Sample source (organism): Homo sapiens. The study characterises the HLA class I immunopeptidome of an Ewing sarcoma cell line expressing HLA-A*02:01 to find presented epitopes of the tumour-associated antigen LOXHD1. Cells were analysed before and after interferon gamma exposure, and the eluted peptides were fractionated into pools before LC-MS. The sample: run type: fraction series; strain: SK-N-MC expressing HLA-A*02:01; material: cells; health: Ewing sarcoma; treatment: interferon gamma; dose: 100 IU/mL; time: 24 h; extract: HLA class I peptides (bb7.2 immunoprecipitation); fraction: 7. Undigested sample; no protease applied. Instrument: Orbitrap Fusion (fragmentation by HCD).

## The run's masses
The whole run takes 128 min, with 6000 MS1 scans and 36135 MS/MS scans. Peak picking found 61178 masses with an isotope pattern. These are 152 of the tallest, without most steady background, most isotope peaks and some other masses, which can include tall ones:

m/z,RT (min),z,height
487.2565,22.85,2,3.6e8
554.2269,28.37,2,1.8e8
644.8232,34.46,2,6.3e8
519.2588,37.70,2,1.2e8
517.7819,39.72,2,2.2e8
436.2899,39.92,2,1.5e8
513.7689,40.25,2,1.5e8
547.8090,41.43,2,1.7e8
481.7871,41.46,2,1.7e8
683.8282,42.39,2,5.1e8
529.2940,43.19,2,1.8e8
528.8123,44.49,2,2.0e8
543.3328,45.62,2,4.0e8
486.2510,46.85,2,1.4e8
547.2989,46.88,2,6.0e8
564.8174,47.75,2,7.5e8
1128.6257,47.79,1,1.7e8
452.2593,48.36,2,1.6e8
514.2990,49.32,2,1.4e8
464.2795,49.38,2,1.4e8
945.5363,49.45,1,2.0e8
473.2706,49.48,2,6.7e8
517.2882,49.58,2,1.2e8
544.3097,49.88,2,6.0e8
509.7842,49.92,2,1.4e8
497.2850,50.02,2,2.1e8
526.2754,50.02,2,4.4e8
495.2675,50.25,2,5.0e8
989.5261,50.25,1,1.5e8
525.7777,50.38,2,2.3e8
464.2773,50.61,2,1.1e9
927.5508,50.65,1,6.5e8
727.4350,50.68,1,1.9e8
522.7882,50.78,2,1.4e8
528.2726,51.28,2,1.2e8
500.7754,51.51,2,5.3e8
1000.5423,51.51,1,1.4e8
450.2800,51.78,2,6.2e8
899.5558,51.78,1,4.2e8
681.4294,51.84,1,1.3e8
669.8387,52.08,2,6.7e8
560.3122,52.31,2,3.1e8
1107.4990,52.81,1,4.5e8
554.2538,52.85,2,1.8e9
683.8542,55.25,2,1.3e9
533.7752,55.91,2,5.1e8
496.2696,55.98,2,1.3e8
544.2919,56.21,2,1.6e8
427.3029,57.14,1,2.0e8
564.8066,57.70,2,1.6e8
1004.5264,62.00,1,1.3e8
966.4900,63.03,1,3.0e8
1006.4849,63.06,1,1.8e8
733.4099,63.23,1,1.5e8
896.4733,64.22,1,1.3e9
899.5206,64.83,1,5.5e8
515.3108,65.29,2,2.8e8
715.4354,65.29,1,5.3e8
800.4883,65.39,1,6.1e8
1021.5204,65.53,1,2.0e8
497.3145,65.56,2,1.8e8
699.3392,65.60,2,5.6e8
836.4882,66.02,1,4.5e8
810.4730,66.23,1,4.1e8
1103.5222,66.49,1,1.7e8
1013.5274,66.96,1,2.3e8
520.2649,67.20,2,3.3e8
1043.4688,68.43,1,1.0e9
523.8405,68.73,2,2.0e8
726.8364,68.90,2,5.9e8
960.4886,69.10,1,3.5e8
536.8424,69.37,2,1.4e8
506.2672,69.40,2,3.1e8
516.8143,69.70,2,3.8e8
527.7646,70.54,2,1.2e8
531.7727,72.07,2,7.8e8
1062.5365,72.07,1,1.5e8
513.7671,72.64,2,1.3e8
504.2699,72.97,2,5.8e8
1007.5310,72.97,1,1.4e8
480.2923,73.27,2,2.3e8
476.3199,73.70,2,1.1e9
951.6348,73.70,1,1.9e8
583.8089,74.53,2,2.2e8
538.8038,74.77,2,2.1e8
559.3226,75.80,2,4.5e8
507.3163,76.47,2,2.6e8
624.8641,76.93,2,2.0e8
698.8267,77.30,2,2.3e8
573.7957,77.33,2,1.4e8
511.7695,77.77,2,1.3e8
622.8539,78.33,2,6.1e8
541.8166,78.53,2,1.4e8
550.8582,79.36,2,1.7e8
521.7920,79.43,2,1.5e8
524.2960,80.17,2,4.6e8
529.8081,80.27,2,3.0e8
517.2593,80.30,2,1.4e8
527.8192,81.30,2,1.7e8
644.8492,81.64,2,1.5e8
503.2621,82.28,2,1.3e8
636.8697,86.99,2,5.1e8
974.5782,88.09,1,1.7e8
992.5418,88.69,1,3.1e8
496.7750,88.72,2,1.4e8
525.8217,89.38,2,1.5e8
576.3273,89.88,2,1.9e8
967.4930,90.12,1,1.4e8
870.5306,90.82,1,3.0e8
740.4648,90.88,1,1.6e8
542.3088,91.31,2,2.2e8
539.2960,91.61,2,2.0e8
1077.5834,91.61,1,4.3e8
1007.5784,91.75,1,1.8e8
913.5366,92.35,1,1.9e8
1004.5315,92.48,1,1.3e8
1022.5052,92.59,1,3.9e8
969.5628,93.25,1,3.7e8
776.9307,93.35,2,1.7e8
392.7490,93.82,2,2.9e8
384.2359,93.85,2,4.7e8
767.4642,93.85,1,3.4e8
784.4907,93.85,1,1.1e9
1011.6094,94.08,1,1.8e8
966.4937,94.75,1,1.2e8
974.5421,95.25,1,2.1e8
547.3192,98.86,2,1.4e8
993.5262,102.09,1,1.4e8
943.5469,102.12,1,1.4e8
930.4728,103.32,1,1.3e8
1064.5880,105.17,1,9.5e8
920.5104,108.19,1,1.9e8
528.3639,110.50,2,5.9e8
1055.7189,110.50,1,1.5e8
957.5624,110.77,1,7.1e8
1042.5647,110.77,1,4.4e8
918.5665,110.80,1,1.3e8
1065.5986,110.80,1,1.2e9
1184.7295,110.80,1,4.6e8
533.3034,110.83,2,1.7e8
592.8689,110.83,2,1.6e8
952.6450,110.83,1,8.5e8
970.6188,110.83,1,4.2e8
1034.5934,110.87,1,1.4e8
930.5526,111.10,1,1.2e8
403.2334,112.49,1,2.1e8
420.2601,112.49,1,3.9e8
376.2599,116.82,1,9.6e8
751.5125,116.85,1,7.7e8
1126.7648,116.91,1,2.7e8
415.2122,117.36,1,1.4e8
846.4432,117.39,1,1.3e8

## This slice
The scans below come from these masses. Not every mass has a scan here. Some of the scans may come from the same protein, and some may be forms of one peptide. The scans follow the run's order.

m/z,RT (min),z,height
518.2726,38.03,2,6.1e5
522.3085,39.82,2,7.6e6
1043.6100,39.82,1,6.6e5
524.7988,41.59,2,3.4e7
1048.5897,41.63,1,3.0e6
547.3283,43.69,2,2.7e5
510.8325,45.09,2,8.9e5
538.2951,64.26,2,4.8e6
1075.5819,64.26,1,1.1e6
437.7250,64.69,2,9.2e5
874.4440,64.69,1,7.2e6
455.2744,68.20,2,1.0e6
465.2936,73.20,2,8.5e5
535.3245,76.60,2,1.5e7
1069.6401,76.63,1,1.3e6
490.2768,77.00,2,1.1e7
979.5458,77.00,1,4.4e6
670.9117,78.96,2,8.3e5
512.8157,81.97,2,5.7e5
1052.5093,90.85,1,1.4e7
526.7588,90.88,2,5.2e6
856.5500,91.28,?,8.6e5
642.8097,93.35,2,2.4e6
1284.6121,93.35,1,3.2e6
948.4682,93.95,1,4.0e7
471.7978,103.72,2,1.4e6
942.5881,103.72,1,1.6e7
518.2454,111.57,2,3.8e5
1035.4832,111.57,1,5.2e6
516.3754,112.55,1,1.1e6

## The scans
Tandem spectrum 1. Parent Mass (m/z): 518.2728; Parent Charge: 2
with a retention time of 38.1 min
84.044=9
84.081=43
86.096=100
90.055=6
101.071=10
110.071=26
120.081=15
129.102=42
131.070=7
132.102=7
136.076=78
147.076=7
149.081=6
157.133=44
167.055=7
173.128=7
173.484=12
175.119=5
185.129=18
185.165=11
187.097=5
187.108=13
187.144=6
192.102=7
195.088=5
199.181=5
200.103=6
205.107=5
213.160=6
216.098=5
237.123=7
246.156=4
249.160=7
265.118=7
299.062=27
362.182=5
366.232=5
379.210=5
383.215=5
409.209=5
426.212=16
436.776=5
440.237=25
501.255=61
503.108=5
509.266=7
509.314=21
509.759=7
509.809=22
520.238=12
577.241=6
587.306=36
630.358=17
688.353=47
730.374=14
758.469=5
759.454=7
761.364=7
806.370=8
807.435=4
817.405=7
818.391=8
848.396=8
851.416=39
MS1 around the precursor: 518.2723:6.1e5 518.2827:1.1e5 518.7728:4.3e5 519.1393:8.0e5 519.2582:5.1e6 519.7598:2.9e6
Peptide call: ALYTFGHRA (prob. 0.99)
Protein: mRNA-decapping enzyme 1B (DCP1B, Q8IZD4)
Ions assigned: immonium L/I (86.10); y1 (90.06); immonium H (110.07); immonium F (120.08); immonium Y (136.08); a2 (157.13); b2 (185.13); int GH (195.09); int YT-CO (237.12); y2 (246.16); int YT (265.12); y3 (383.22); y7²⁺ (426.21); y4 (440.24); prec-H2O²⁺ (509.27); prec-NH3²⁺ (509.76); y5 (587.31); y6 (688.35); y7 (851.42)

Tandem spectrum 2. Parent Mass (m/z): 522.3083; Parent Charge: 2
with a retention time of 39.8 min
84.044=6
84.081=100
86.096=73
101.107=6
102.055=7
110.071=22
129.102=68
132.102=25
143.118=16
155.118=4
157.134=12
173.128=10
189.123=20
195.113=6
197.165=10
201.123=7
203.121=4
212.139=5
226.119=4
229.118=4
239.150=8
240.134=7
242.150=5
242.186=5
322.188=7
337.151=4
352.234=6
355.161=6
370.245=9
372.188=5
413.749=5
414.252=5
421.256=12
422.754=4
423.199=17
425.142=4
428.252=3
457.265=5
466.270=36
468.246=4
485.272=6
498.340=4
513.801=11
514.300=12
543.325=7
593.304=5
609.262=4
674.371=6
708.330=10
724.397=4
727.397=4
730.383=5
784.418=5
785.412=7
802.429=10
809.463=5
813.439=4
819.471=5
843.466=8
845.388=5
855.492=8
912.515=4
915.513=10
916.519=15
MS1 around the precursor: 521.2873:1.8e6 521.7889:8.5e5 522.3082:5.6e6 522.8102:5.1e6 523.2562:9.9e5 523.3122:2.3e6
Peptide call: KLQKDLEGL (prob. 0.98)
Protein: Myosin-9 (MYH9, P35579)
Ions assigned: immonium E-H2O (84.04); immonium K-NH3 (84.08); immonium L/I (86.10); a1 (101.11); immonium E (102.06); y1 (132.10); y2 (189.12); b2 (242.19); b3-H2O (352.23); b3 (370.25); int QKD (372.19); b7²⁺ (428.25); int LQKD (485.27); b4 (498.34); y6 (674.37); y7-H2O (784.42); y7 (802.43); b7 (855.49); b8 (912.52); y8 (915.51)
Further peaks fit a co-eluting peptide: SIHDGDFRV (2+, m/z 523.26): b2 (201.12); y3 (421.26); y5 (593.30); y6 (708.33); y7 (845.39)

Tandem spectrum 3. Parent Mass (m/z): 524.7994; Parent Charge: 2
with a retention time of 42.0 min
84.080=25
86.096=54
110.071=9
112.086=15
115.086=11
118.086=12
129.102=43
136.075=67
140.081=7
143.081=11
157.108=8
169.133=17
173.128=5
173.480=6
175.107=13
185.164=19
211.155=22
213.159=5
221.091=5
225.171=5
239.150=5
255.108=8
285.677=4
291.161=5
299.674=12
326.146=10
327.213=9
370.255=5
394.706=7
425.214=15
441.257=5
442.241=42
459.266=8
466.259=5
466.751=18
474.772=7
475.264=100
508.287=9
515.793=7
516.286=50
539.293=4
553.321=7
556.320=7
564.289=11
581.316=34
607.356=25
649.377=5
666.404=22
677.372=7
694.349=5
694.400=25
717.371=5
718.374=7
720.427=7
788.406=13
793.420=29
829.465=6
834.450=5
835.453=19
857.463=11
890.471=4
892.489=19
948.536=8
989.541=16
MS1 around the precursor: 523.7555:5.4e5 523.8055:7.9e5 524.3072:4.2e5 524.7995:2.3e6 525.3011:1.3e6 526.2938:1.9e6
Peptide call: RVADRLYGV (prob. 0.99)
Protein: Sorting nexin-4 (SNX4, O95219)
Ions assigned: immonium L/I (86.10); immonium R-NH3 (112.09); y1 (118.09); immonium Y (136.08); y2 (175.11); int YG (221.09); b2-NH3 (239.15); b5-NH3²⁺ (291.16); b5²⁺ (299.67); b3 (327.21); b4-NH3 (425.21); b4 (442.24); b8²⁺ (466.26); prec-H2O²⁺ (515.79); prec-NH3²⁺ (516.29); b5-NH3 (581.32); y5 (607.36); b6-NH3 (694.40); y7 (793.42); b7-NH3 (857.46); y8 (892.49)

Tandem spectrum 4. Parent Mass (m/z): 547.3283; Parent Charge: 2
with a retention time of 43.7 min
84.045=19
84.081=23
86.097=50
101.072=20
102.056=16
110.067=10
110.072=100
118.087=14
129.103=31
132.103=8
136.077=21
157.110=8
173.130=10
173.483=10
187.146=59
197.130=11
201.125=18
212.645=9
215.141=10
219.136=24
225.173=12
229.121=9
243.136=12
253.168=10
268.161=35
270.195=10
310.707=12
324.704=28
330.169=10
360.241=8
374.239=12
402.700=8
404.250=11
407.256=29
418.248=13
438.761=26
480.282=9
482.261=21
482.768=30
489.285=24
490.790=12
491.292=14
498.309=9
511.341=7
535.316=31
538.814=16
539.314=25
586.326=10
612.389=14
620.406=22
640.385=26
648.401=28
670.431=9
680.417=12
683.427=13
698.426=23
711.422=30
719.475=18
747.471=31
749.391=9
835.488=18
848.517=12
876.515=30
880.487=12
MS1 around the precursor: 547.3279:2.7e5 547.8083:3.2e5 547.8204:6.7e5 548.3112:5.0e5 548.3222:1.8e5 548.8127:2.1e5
Peptide call: RLHQLLDLS-[-0.9840] (prob. 0.65)
Protein: Heat shock 70 kDa protein 12B (HSPA12B, Q96MM6), if the peptide is right
Ions assigned: immonium Q-NH3 (84.05); immonium L/I (86.10); immonium Q (101.07); immonium H (110.07); b2-NH3 (253.17); b4²⁺ (268.16); b2 (270.20); b5²⁺ (324.70); b3 (407.26); b7²⁺ (438.76); b4 (535.32); a5 (620.41); b5 (648.40); a7 (848.52); b7 (876.52)

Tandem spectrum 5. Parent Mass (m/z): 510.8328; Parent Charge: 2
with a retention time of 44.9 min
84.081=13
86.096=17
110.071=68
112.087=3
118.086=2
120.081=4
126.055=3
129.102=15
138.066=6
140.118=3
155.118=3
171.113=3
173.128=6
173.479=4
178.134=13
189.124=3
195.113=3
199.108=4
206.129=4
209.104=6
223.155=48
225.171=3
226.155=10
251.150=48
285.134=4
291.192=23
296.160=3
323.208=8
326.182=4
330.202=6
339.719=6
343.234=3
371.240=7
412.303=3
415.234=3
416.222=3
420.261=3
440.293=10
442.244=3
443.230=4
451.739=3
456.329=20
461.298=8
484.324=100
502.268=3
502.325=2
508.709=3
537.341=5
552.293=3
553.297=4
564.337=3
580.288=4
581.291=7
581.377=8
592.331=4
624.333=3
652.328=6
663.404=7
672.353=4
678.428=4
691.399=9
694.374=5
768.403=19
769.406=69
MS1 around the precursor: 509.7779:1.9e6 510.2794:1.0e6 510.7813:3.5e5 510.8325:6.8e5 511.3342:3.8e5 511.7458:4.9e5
Peptide call: RLTLPPPKV (prob. 0.98)
Protein: Large ribosomal subunit protein mL51 (MRPL51, Q4U2R6)
Ions assigned: immonium K-NH3 (84.08); immonium L/I (86.10); immonium R-NH3 (112.09); y1 (118.09); b5²⁺ (291.19); int PPK (323.21); b6²⁺ (339.72); y3 (343.23); b3 (371.24); int PPPK (420.26); a4 (456.33); b4 (484.32); y5 (537.34); b5 (581.38); b6 (678.43)

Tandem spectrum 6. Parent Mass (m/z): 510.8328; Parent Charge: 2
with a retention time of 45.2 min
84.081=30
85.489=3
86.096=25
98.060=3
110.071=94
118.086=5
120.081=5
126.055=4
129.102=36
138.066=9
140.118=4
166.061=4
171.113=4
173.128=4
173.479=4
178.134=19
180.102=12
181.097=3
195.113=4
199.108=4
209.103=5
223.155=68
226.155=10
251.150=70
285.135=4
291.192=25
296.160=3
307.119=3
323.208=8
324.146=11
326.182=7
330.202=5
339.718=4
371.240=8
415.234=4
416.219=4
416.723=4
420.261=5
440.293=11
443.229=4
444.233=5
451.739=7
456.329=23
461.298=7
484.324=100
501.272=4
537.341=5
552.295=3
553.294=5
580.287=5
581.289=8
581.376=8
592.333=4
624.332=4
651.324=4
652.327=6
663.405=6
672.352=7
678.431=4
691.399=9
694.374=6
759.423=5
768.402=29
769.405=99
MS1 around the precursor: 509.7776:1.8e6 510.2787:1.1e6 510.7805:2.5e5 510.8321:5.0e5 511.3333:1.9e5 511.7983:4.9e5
The same precursor as scan 5 and at about the same time. Recurring here: scan 5's b3, b4, b5, b5²⁺, b6, b6²⁺, y1 and y5.
Peptide call: RLTLPPPKV (prob. 0.90)
Protein: Large ribosomal subunit protein mL51 (MRPL51, Q4U2R6)
Ions assigned: immonium K-NH3 (84.08); immonium L/I (86.10); y1 (118.09); b5²⁺ (291.19); int PPK (323.21); b6²⁺ (339.72); b3 (371.24); int PPPK (420.26); a4 (456.33); b4 (484.32); y5 (537.34); b5 (581.38); b6 (678.43)

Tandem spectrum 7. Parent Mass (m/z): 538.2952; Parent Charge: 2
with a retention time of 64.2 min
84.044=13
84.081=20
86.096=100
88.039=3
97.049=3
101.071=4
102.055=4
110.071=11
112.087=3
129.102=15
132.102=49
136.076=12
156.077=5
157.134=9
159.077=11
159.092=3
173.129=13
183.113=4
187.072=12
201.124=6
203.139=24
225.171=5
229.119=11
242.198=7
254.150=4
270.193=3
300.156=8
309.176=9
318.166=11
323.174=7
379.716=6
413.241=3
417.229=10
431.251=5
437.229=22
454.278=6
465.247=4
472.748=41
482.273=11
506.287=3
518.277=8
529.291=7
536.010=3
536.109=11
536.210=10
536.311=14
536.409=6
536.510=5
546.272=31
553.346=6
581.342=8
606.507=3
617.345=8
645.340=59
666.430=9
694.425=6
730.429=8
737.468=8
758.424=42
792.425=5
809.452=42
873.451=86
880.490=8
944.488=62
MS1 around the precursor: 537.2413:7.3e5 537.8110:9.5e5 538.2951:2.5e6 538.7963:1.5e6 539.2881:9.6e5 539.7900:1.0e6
Peptide call: RIM[+15.9949]EVIDAI (prob. 0.98)
Protein: ATP-dependent 6-phosphofructokinase, liver type (PFKL, P17858)
Ions assigned: immonium E-H2O (84.04); immonium L/I (86.10); immonium D (88.04); immonium E (102.06); immonium R-NH3 (112.09); y1 (132.10); int DA-CO (159.08); int DA (187.07); int EV-CO (201.12); y2 (203.14); int EV (229.12); a2 (242.20); b2 (270.19); y3-H2O (300.16); y3 (318.17); b5²⁺ (323.17); b6²⁺ (379.72); y4-H2O (413.24); b3 (417.23); y4 (431.25); b7²⁺ (437.23); b8²⁺ (472.75); b4-CH4SO (482.27); a4 (518.28); prec-H2O²⁺ (529.29); b4 (546.27); b5-CH4SO (581.34); a5 (617.35); b5 (645.34); b6-CH4SO (694.43); a6 (730.43); b6 (758.42); b7-CH4SO (809.45); b7 (873.45); b8-CH4SO (880.49); b8 (944.49)

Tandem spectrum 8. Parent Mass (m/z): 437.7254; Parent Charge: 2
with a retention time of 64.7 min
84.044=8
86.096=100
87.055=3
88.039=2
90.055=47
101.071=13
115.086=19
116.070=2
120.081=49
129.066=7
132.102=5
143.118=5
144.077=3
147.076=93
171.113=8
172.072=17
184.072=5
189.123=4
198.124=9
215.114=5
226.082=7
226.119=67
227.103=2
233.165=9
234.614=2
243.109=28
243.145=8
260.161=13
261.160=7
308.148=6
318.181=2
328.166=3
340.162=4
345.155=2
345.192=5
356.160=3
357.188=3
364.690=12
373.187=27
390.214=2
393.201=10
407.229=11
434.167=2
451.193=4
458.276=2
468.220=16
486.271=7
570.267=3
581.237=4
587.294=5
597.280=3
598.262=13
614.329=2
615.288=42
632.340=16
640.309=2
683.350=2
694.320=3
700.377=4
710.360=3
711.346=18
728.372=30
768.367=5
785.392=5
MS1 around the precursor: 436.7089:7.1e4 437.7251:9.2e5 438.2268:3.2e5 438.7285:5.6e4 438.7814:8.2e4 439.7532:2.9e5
Peptide call: NGAPQFLGA (prob. 0.99)
Protein: Early growth response protein 1 (EGR1, P18146)
Ions assigned: immonium Q-NH3 (84.04); immonium L/I (86.10); a1 (87.06); y1 (90.06); immonium Q (101.07); immonium F (120.08); y2-H2O (129.07); int LG-CO (143.12); a2 (144.08); y2 (147.08); int LG (171.11); b2 (172.07); int PQ-CO (198.12); a3 (215.11); b3-NH3 (226.08); int PQ (226.12); int FL-CO (233.17); b3 (243.11); y3 (260.16); int FL (261.16); int FLG (318.18); b4 (340.16); int PQF (373.19); y4 (407.23); b5-NH3 (451.19); b5 (468.22); int PQFL (486.27); a6 (587.29); b6-H2O (597.28); b6-NH3 (598.26); b6 (615.29); y6 (632.34); a7 (700.38); b7-H2O (710.36); b7-NH3 (711.35); b7 (728.37); b8-NH3 (768.37); b8 (785.39)

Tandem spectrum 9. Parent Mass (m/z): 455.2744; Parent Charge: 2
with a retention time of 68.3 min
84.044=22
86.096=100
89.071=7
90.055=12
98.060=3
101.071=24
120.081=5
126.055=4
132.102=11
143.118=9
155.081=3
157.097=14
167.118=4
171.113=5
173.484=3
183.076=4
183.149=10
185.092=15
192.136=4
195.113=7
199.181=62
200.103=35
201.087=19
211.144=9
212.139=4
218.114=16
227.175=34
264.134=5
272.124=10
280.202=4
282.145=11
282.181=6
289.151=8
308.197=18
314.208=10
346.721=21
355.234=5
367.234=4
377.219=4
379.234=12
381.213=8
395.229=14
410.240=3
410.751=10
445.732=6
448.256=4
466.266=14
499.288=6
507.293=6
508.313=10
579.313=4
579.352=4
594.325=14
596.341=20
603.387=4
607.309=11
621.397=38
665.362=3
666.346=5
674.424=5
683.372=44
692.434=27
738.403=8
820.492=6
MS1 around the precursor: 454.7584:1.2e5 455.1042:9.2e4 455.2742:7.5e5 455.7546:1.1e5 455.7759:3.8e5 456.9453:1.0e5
Peptide call: LISPPLAQA (prob. 0.99)
Protein: Lamina-associated polypeptide 2, isoform alpha (TMPO, P42166)
Ions assigned: immonium Q-NH3 (84.04); immonium L/I (86.10); y1 (90.06); immonium Q (101.07); int SP-CO (157.10); int PP-CO (167.12); int PL-CO (183.15); int SP (185.09); int PP (195.11); a2 (199.18); y2-H2O (200.10); y2-NH3 (201.09); int PL (211.14); y2 (218.11); b2 (227.18); int SPP-H2O (264.13); y3-NH3 (272.12); int SPP (282.15); int PLA (282.18); y3 (289.15); int PPL (308.20); b3 (314.21); int PPLA (379.23); int ISPP (395.23); int PLAQ (410.24); y5 (499.29); int PPLAQ (507.29); b5 (508.31); y6-NH3 (579.31); y6 (596.34); b6-H2O (603.39); b6 (621.40); y7-H2O (665.36); y7-NH3 (666.35); b7-H2O (674.42); y7 (683.37); b7 (692.43); b8 (820.49)

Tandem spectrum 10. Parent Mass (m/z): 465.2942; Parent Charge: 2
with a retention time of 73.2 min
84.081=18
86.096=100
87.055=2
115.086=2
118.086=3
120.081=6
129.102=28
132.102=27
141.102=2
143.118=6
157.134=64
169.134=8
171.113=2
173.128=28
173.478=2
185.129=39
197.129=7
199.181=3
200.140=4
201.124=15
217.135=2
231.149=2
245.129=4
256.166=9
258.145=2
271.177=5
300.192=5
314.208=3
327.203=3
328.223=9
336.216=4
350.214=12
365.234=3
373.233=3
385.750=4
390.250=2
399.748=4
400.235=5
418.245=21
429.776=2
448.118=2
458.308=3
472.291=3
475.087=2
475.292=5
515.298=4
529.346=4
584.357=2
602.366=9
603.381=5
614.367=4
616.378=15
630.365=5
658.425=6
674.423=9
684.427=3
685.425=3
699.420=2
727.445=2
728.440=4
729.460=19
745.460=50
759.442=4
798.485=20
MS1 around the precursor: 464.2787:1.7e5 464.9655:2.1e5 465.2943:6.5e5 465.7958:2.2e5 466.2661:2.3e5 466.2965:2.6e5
Peptide call: ALAAKFPVL (prob. 0.99)
Protein: mRNA-decapping enzyme 1B (DCP1B, Q8IZD4)
Ions assigned: immonium K-NH3 (84.08); immonium L/I (86.10); immonium F (120.08); y1 (132.10); a2 (157.13); int PV-CO (169.13); b2 (185.13); int PV (197.13); int AK (200.14); int FP-CO (217.14); int FP (245.13); b3 (256.17); int AAK (271.18); b4 (327.20); y3 (328.22); b7²⁺ (350.21); y7²⁺ (373.23); b8²⁺ (399.75); int AAKF (418.25); y8²⁺ (429.78); int KFPV (472.29); y4 (475.29); b6-H2O (584.36); b6 (602.37); y5 (603.38); y6 (674.42); b7 (699.42); y7-NH3 (728.44); y7 (745.46); b8 (798.49)

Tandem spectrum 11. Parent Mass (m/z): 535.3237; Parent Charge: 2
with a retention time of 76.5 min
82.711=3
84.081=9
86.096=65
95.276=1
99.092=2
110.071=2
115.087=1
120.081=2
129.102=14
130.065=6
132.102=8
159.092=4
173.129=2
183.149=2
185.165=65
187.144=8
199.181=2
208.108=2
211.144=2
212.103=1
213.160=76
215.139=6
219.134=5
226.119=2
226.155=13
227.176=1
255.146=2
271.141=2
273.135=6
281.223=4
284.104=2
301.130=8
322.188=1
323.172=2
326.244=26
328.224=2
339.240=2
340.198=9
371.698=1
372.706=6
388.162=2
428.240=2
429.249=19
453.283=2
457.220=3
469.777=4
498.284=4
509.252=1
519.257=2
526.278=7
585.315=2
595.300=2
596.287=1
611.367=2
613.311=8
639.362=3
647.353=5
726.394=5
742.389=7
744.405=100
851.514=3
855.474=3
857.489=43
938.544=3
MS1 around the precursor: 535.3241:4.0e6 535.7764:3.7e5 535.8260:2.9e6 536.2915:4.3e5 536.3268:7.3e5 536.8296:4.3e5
Peptide call: VIIPKNWSL (prob. 0.99)
Protein: Mitochondrial pyruvate carrier 2 (MPC2, O95563)
Ions assigned: immonium K-NH3 (84.08); immonium L/I (86.10); y1 (132.10); immonium W (159.09); int IP-CO (183.15); a2 (185.17); int II-CO (199.18); int IP (211.14); b2 (213.16); y2 (219.13); int PK (226.16); int II (227.18); int NW-CO (273.14); int NW (301.13); b3 (326.24); int IPK (339.24); int PKN (340.20); y6²⁺ (372.71); int NWS (388.16); y7²⁺ (429.25); int IPKN (453.28); b8²⁺ (469.78); y4 (519.26); int PKNW (526.28); int PKNWS (613.31); y5 (647.35); y6-H2O (726.39); y6 (744.41); b7 (851.51); y7 (857.49); b8 (938.54)

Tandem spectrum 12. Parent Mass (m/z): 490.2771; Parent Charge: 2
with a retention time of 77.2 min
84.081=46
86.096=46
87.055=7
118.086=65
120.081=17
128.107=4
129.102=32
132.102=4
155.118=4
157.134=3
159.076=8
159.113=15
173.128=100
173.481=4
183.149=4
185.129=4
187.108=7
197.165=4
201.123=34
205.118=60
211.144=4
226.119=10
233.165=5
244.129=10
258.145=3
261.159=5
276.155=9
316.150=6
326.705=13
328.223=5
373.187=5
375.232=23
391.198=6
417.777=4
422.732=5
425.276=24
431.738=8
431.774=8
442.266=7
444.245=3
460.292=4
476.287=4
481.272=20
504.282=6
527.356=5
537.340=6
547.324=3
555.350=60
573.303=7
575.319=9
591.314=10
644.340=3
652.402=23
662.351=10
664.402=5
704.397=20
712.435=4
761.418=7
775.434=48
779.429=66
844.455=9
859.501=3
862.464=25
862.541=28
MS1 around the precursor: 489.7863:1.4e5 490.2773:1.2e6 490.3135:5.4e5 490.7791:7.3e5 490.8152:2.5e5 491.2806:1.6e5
Peptide call: SLDKFLASV (prob. 0.99)
Protein: Hemoglobin subunit alpha (HBA1, P69905) (or a close relative)
Ions assigned: immonium K-NH3 (84.08); immonium L/I (86.10); y1 (118.09); immonium F (120.08); int LA-CO (157.13); int AS (159.08); a2 (173.13); int LA (185.13); y2-H2O (187.11); b2 (201.12); y2 (205.12); int FL-CO (233.17); int DK (244.13); y3-H2O (258.15); int FL (261.16); y3 (276.16); b3 (316.15); int DKF (391.20); b8-H2O²⁺ (422.73); b8²⁺ (431.74); b4 (444.25); int KFLA (460.29); prec-H2O²⁺ (481.27); int LDKF (504.28); b5-H2O (573.30); b5 (591.31); y6 (664.40); b6 (704.40); y7-H2O (761.42); b7 (775.43); y7 (779.43); b8-H2O (844.46); b8 (862.46)

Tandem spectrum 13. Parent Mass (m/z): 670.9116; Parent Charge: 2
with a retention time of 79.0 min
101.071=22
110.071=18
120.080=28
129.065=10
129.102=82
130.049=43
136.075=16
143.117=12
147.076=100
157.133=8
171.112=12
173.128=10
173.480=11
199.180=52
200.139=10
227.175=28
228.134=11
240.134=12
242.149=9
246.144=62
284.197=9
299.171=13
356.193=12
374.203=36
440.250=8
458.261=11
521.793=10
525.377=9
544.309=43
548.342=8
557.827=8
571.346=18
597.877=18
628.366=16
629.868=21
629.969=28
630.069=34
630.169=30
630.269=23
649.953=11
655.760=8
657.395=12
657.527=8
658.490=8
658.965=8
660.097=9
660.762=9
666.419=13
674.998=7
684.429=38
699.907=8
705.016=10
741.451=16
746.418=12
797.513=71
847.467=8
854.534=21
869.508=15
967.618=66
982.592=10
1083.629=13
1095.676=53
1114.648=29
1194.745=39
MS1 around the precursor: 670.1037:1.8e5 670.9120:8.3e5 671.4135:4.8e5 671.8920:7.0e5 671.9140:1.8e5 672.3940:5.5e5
Peptide call: LLSEKILGLQVQ (prob. 0.99)
Protein: RNA exonuclease 4 (REXO4, Q9GZR2)
Ions assigned: immonium Q (101.07); y1-H2O (129.07); y1-NH3 (130.05); int LG-CO (143.12); y1 (147.08); int LG (171.11); a2 (199.18); b2 (227.18); y2-H2O (228.13); int LQ (242.15); y2 (246.14); int ILG (284.20); int GLQ (299.17); y3-H2O (356.19); y3 (374.20); int LSEK (458.26); y5 (544.31); b10²⁺ (548.34); y10²⁺ (557.83); b5 (571.35); b11²⁺ (597.88); y6 (657.40); b6-H2O (666.42); b6 (684.43); b7 (797.51); b8 (854.53); b9 (967.62); b10 (1095.68); y10 (1114.65); b11 (1194.75)

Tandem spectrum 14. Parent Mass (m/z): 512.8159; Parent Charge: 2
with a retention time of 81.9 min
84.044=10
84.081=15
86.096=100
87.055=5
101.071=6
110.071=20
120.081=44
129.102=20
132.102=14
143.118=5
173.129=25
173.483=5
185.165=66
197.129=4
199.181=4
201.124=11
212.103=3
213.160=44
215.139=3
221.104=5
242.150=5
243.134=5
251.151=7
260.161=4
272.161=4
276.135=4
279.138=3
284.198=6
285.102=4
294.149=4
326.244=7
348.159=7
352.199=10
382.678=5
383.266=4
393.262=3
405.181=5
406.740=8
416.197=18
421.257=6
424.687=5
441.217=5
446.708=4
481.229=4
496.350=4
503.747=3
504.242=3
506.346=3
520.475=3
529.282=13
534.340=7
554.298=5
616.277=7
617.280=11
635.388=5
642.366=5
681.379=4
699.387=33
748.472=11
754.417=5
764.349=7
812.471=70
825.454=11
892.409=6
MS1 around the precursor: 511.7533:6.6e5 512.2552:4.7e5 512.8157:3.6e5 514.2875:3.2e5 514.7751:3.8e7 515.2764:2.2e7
Peptide call: VILGIIHM[+15.9949]L (prob. 0.99)
Protein: V-type proton ATPase 116 kDa subunit a 1 (ATP6V0A1, Q93050)
Ions assigned: immonium L/I (86.10); immonium H (110.07); y1 (132.10); a2 (185.17); b2 (213.16); y2-CH4SO (215.14); int IH (251.15); y2 (279.14); int ILG (284.20); int HM[+15.9949] (285.10); b3 (326.24); y3-CH4SO (352.20); b4 (383.27); y7²⁺ (406.74); y3 (416.20); int GIIH (421.26); b5 (496.35); y4 (529.28); y6-CH4SO (635.39); y5 (642.37); y6 (699.39); y7-CH4SO (748.47); y7 (812.47)

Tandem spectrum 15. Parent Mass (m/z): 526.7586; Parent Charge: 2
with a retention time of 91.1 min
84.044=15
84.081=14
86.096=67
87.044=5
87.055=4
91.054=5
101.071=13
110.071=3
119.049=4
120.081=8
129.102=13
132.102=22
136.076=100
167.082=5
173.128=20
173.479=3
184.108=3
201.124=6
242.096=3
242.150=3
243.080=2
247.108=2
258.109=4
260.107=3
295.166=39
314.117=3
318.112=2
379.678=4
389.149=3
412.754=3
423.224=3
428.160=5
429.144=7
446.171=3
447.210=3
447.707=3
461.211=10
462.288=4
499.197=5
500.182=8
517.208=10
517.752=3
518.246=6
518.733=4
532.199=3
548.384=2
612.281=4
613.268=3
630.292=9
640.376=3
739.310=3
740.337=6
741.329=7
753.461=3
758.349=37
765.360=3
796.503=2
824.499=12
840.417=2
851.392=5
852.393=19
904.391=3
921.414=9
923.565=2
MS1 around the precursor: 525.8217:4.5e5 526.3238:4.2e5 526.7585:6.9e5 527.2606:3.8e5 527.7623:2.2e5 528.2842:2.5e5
Peptide call: QMADALQYL (prob. 0.99)
Protein: WASH complex subunit 1 (WASHC1, A8K0Z3) (or a close relative)
Ions assigned: immonium Q-NH3 (84.04); immonium L/I (86.10); a1 (101.07); y1 (132.10); immonium Y (136.08); b2-H2O (242.10); int LQ (242.15); b2-NH3 (243.08); int ADA (258.11); b2 (260.11); y2 (295.17); b3-NH3 (314.12); int MAD (318.11); int MADA (389.15); y3 (423.22); b4-H2O (428.16); b4-NH3 (429.14); b4 (446.17); b5-H2O (499.20); b5-NH3 (500.18); b5 (517.21); prec-H2O²⁺ (517.75); prec-NH3²⁺ (518.25); b6-H2O (612.28); b6-NH3 (613.27); b6 (630.29); b7-H2O (740.34); b7-NH3 (741.33); b7 (758.35); b8-NH3 (904.39); b8 (921.41)

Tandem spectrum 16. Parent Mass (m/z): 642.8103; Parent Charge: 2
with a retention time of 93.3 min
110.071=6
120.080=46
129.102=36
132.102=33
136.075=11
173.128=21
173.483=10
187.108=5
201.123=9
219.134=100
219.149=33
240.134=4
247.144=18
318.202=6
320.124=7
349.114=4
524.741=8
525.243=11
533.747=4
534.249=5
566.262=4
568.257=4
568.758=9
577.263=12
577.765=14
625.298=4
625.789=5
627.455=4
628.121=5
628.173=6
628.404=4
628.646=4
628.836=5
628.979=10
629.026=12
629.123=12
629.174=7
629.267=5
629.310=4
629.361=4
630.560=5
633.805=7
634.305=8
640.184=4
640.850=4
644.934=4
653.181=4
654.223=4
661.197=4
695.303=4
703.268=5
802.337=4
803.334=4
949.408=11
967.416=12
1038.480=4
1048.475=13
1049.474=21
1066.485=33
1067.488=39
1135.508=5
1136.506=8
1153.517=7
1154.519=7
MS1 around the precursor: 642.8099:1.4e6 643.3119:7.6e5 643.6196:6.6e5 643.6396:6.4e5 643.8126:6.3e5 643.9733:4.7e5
Peptide call: FVFGDENGTVSL (prob. 0.99)
Protein: Methylosome protein WDR77 (WDR77, Q9BQA1)
Ions assigned: immonium F (120.08); y1 (132.10); int VS (187.11); y2-H2O (201.12); y2 (219.13); a2 (219.15); b2 (247.14); y3 (318.20); int FGD (320.12); b5 (566.26); prec-H2O²⁺ (633.81); prec-H2O²⁺ M+1 (634.31); b6 (695.30); b9-H2O (949.41); b9 (967.42); y10 (1038.48); b10-H2O (1048.48); b10 (1066.49); b10 M+1 (1067.49); b11-H2O (1135.51); b11 (1153.52); b11 M+1 (1154.52)

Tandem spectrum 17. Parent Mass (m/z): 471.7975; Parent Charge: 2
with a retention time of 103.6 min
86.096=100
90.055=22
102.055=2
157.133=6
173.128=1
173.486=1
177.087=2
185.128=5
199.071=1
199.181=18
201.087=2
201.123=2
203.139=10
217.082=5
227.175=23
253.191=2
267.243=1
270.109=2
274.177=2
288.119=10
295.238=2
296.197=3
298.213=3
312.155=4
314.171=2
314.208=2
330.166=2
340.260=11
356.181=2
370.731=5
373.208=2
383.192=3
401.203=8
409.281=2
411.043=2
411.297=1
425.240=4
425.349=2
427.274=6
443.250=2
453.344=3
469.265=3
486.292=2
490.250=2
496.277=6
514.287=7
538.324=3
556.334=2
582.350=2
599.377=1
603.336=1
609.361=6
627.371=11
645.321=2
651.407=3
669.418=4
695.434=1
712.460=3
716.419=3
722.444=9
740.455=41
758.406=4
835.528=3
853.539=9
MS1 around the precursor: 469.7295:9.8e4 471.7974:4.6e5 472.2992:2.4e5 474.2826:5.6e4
Peptide call: LLLLSEALA (prob. 0.75); alternatively LSLELLALA (prob. 0.25)
The evidence is split between these peptides.
Protein: HLA class I histocompatibility antigen, alpha chain E (HLA-E, P13747), if the peptide is right
Ions assigned, assuming the first: immonium L/I (86.10); y1 (90.06); immonium E (102.06); int LS-CO (173.13); y2-H2O (185.13); int SE-H2O (199.07); a2 (199.18); int EA (201.09); int LS (201.12); y2 (203.14); int SE (217.08); b2 (227.18); int SEA-H2O (270.11); y3 (274.18); int SEA (288.12); int LLS-H2O (296.20); int LSE-H2O (312.16); int EAL (314.17); int LLS (314.21); int LSE (330.17); b3 (340.26); int LSEA (401.20); a4 (425.35); int LLSE (443.25); b4 (453.34); y5 (490.25); y6 (603.34); b6-H2O (651.41); b6 (669.42); a7 (712.46); y7 (716.42); b7-H2O (722.44); b7 (740.46); b8-H2O (835.53); b8 (853.54)

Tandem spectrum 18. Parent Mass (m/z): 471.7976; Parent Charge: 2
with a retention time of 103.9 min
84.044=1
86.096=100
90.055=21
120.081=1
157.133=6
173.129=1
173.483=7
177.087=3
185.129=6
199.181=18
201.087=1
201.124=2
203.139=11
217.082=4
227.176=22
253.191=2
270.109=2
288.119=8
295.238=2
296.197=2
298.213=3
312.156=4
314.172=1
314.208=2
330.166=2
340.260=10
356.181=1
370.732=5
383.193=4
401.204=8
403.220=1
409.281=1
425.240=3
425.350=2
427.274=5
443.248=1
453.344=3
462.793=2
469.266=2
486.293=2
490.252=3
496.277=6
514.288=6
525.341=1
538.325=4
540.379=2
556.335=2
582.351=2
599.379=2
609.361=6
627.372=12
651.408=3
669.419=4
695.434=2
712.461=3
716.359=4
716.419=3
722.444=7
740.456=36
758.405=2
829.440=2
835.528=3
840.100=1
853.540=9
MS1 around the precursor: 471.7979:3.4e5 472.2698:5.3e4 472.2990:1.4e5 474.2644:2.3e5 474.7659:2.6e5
Peptide call: LLLLSEALA (prob. 0.95)
Protein: HLA class I histocompatibility antigen, alpha chain E (HLA-E, P13747)
Ions assigned: immonium E-H2O (84.04); immonium L/I (86.10); y1 (90.06); int LS-CO (173.13); y2-H2O (185.13); a2 (199.18); int EA (201.09); int LS (201.12); y2 (203.14); int SE (217.08); b2 (227.18); int SEA-H2O (270.11); int SEA (288.12); int LLS-H2O (296.20); int LSE-H2O (312.16); int EAL (314.17); int LLS (314.21); int LSE (330.17); b3 (340.26); int LSEA (401.20); y4 (403.22); a4 (425.35); int LLSE (443.25); b4 (453.34); prec-H2O²⁺ (462.79); y5 (490.25); b5 (540.38); b6-H2O (651.41); b6 (669.42); a7 (712.46); y7 (716.42); b7-H2O (722.44); b7 (740.46); b8-H2O (835.53); b8 (853.54)

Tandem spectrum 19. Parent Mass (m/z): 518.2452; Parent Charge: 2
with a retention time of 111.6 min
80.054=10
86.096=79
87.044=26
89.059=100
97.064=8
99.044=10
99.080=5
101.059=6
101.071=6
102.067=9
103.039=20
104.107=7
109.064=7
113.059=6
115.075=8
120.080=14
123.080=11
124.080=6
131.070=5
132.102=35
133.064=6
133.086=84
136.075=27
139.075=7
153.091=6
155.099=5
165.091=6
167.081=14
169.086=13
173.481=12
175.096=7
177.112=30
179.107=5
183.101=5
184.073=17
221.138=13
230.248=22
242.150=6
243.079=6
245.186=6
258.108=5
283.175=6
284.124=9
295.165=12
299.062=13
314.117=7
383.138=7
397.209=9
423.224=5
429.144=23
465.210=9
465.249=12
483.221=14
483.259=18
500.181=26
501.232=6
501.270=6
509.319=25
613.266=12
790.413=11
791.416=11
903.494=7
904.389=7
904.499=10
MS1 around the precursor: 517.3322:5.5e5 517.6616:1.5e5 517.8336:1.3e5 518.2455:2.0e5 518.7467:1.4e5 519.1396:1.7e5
Relative to scan 15, this peptide measures about 17.03 Da lighter. Shared peaks include scan 15's y1, y2 and y3. Moved by the same mass: that scan's b2 to 243.08, b4 to 429.14, b5 to 500.18, b6 to 613.27, b8 to 904.39.
Peptide call: [-17.0265]-QMADALQYL (prob. 0.99)
Protein: WASH complex subunit 1 (WASHC1, A8K0Z3) (or a close relative)
Ions assigned: immonium L/I (86.10); immonium Q (101.07); y1 (132.10); immonium Y (136.08); b2 (243.08); int ADA (258.11); y2 (295.17); b3 (314.12); y3 (423.22); b4 (429.14); b5 (500.18); b6 (613.27); b8 (904.39)

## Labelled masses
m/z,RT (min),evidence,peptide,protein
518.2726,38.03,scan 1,ALYTFGHRA,DCP1B
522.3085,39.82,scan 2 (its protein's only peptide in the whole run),KLQKDLEGL,MYH9 (rests on one peptide)
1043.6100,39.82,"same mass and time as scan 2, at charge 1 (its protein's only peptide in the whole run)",KLQKDLEGL,MYH9 (rests on one peptide)
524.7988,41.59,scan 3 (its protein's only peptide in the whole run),RVADRLYGV,SNX4 (rests on one peptide)
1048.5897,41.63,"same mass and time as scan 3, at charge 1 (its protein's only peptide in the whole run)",RVADRLYGV,SNX4 (rests on one peptide)
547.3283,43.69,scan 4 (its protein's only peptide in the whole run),RLHQLLDLS-[-0.9840] (uncertain),"HSPA12B, if the peptide is right (rests on one peptide)"
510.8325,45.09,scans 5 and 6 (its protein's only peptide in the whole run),RLTLPPPKV,MRPL51 (rests on one peptide)
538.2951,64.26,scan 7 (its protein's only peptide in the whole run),RIM[+15.9949]EVIDAI,PFKL (rests on one peptide)
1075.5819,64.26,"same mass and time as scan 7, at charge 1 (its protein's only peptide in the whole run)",RIM[+15.9949]EVIDAI,PFKL (rests on one peptide)
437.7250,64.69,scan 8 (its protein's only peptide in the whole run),NGAPQFLGA,EGR1 (rests on one peptide)
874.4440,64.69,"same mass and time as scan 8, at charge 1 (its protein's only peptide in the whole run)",NGAPQFLGA,EGR1 (rests on one peptide)
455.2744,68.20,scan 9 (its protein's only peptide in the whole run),LISPPLAQA,TMPO (rests on one peptide)
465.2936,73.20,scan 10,ALAAKFPVL,DCP1B
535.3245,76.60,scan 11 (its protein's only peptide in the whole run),VIIPKNWSL,MPC2 (rests on one peptide)
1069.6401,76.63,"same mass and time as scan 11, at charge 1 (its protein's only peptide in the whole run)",VIIPKNWSL,MPC2 (rests on one peptide)
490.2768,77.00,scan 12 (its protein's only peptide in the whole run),SLDKFLASV,HBA1 (or a close relative) (rests on one peptide)
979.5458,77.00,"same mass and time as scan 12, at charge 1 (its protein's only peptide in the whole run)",SLDKFLASV,HBA1 (or a close relative) (rests on one peptide)
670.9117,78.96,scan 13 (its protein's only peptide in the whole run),LLSEKILGLQVQ,REXO4 (rests on one peptide)
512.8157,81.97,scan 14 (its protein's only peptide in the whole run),VILGIIHM[+15.9949]L,ATP6V0A1 (rests on one peptide)
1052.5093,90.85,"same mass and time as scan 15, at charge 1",QMADALQYL,WASHC1 (or a close relative)
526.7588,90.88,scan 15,QMADALQYL,WASHC1 (or a close relative)
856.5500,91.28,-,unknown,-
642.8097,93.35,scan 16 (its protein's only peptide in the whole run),FVFGDENGTVSL,WDR77 (rests on one peptide)
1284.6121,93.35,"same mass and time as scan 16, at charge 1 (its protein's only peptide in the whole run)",FVFGDENGTVSL,WDR77 (rests on one peptide)
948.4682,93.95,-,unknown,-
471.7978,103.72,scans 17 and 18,LLLLSEALA,HLA-E
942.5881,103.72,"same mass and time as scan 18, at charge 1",LLLLSEALA,HLA-E
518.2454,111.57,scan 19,[-17.0265]-QMADALQYL,WASHC1 (or a close relative)
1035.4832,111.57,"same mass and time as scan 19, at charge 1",[-17.0265]-QMADALQYL,WASHC1 (or a close relative)
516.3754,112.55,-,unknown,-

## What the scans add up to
- Scans 1 and 10: 2 peptides of mRNA-decapping enzyme 1B (DCP1B, Q8IZD4). These scans cover residues 39-47 and 472-480 of its 617 residues.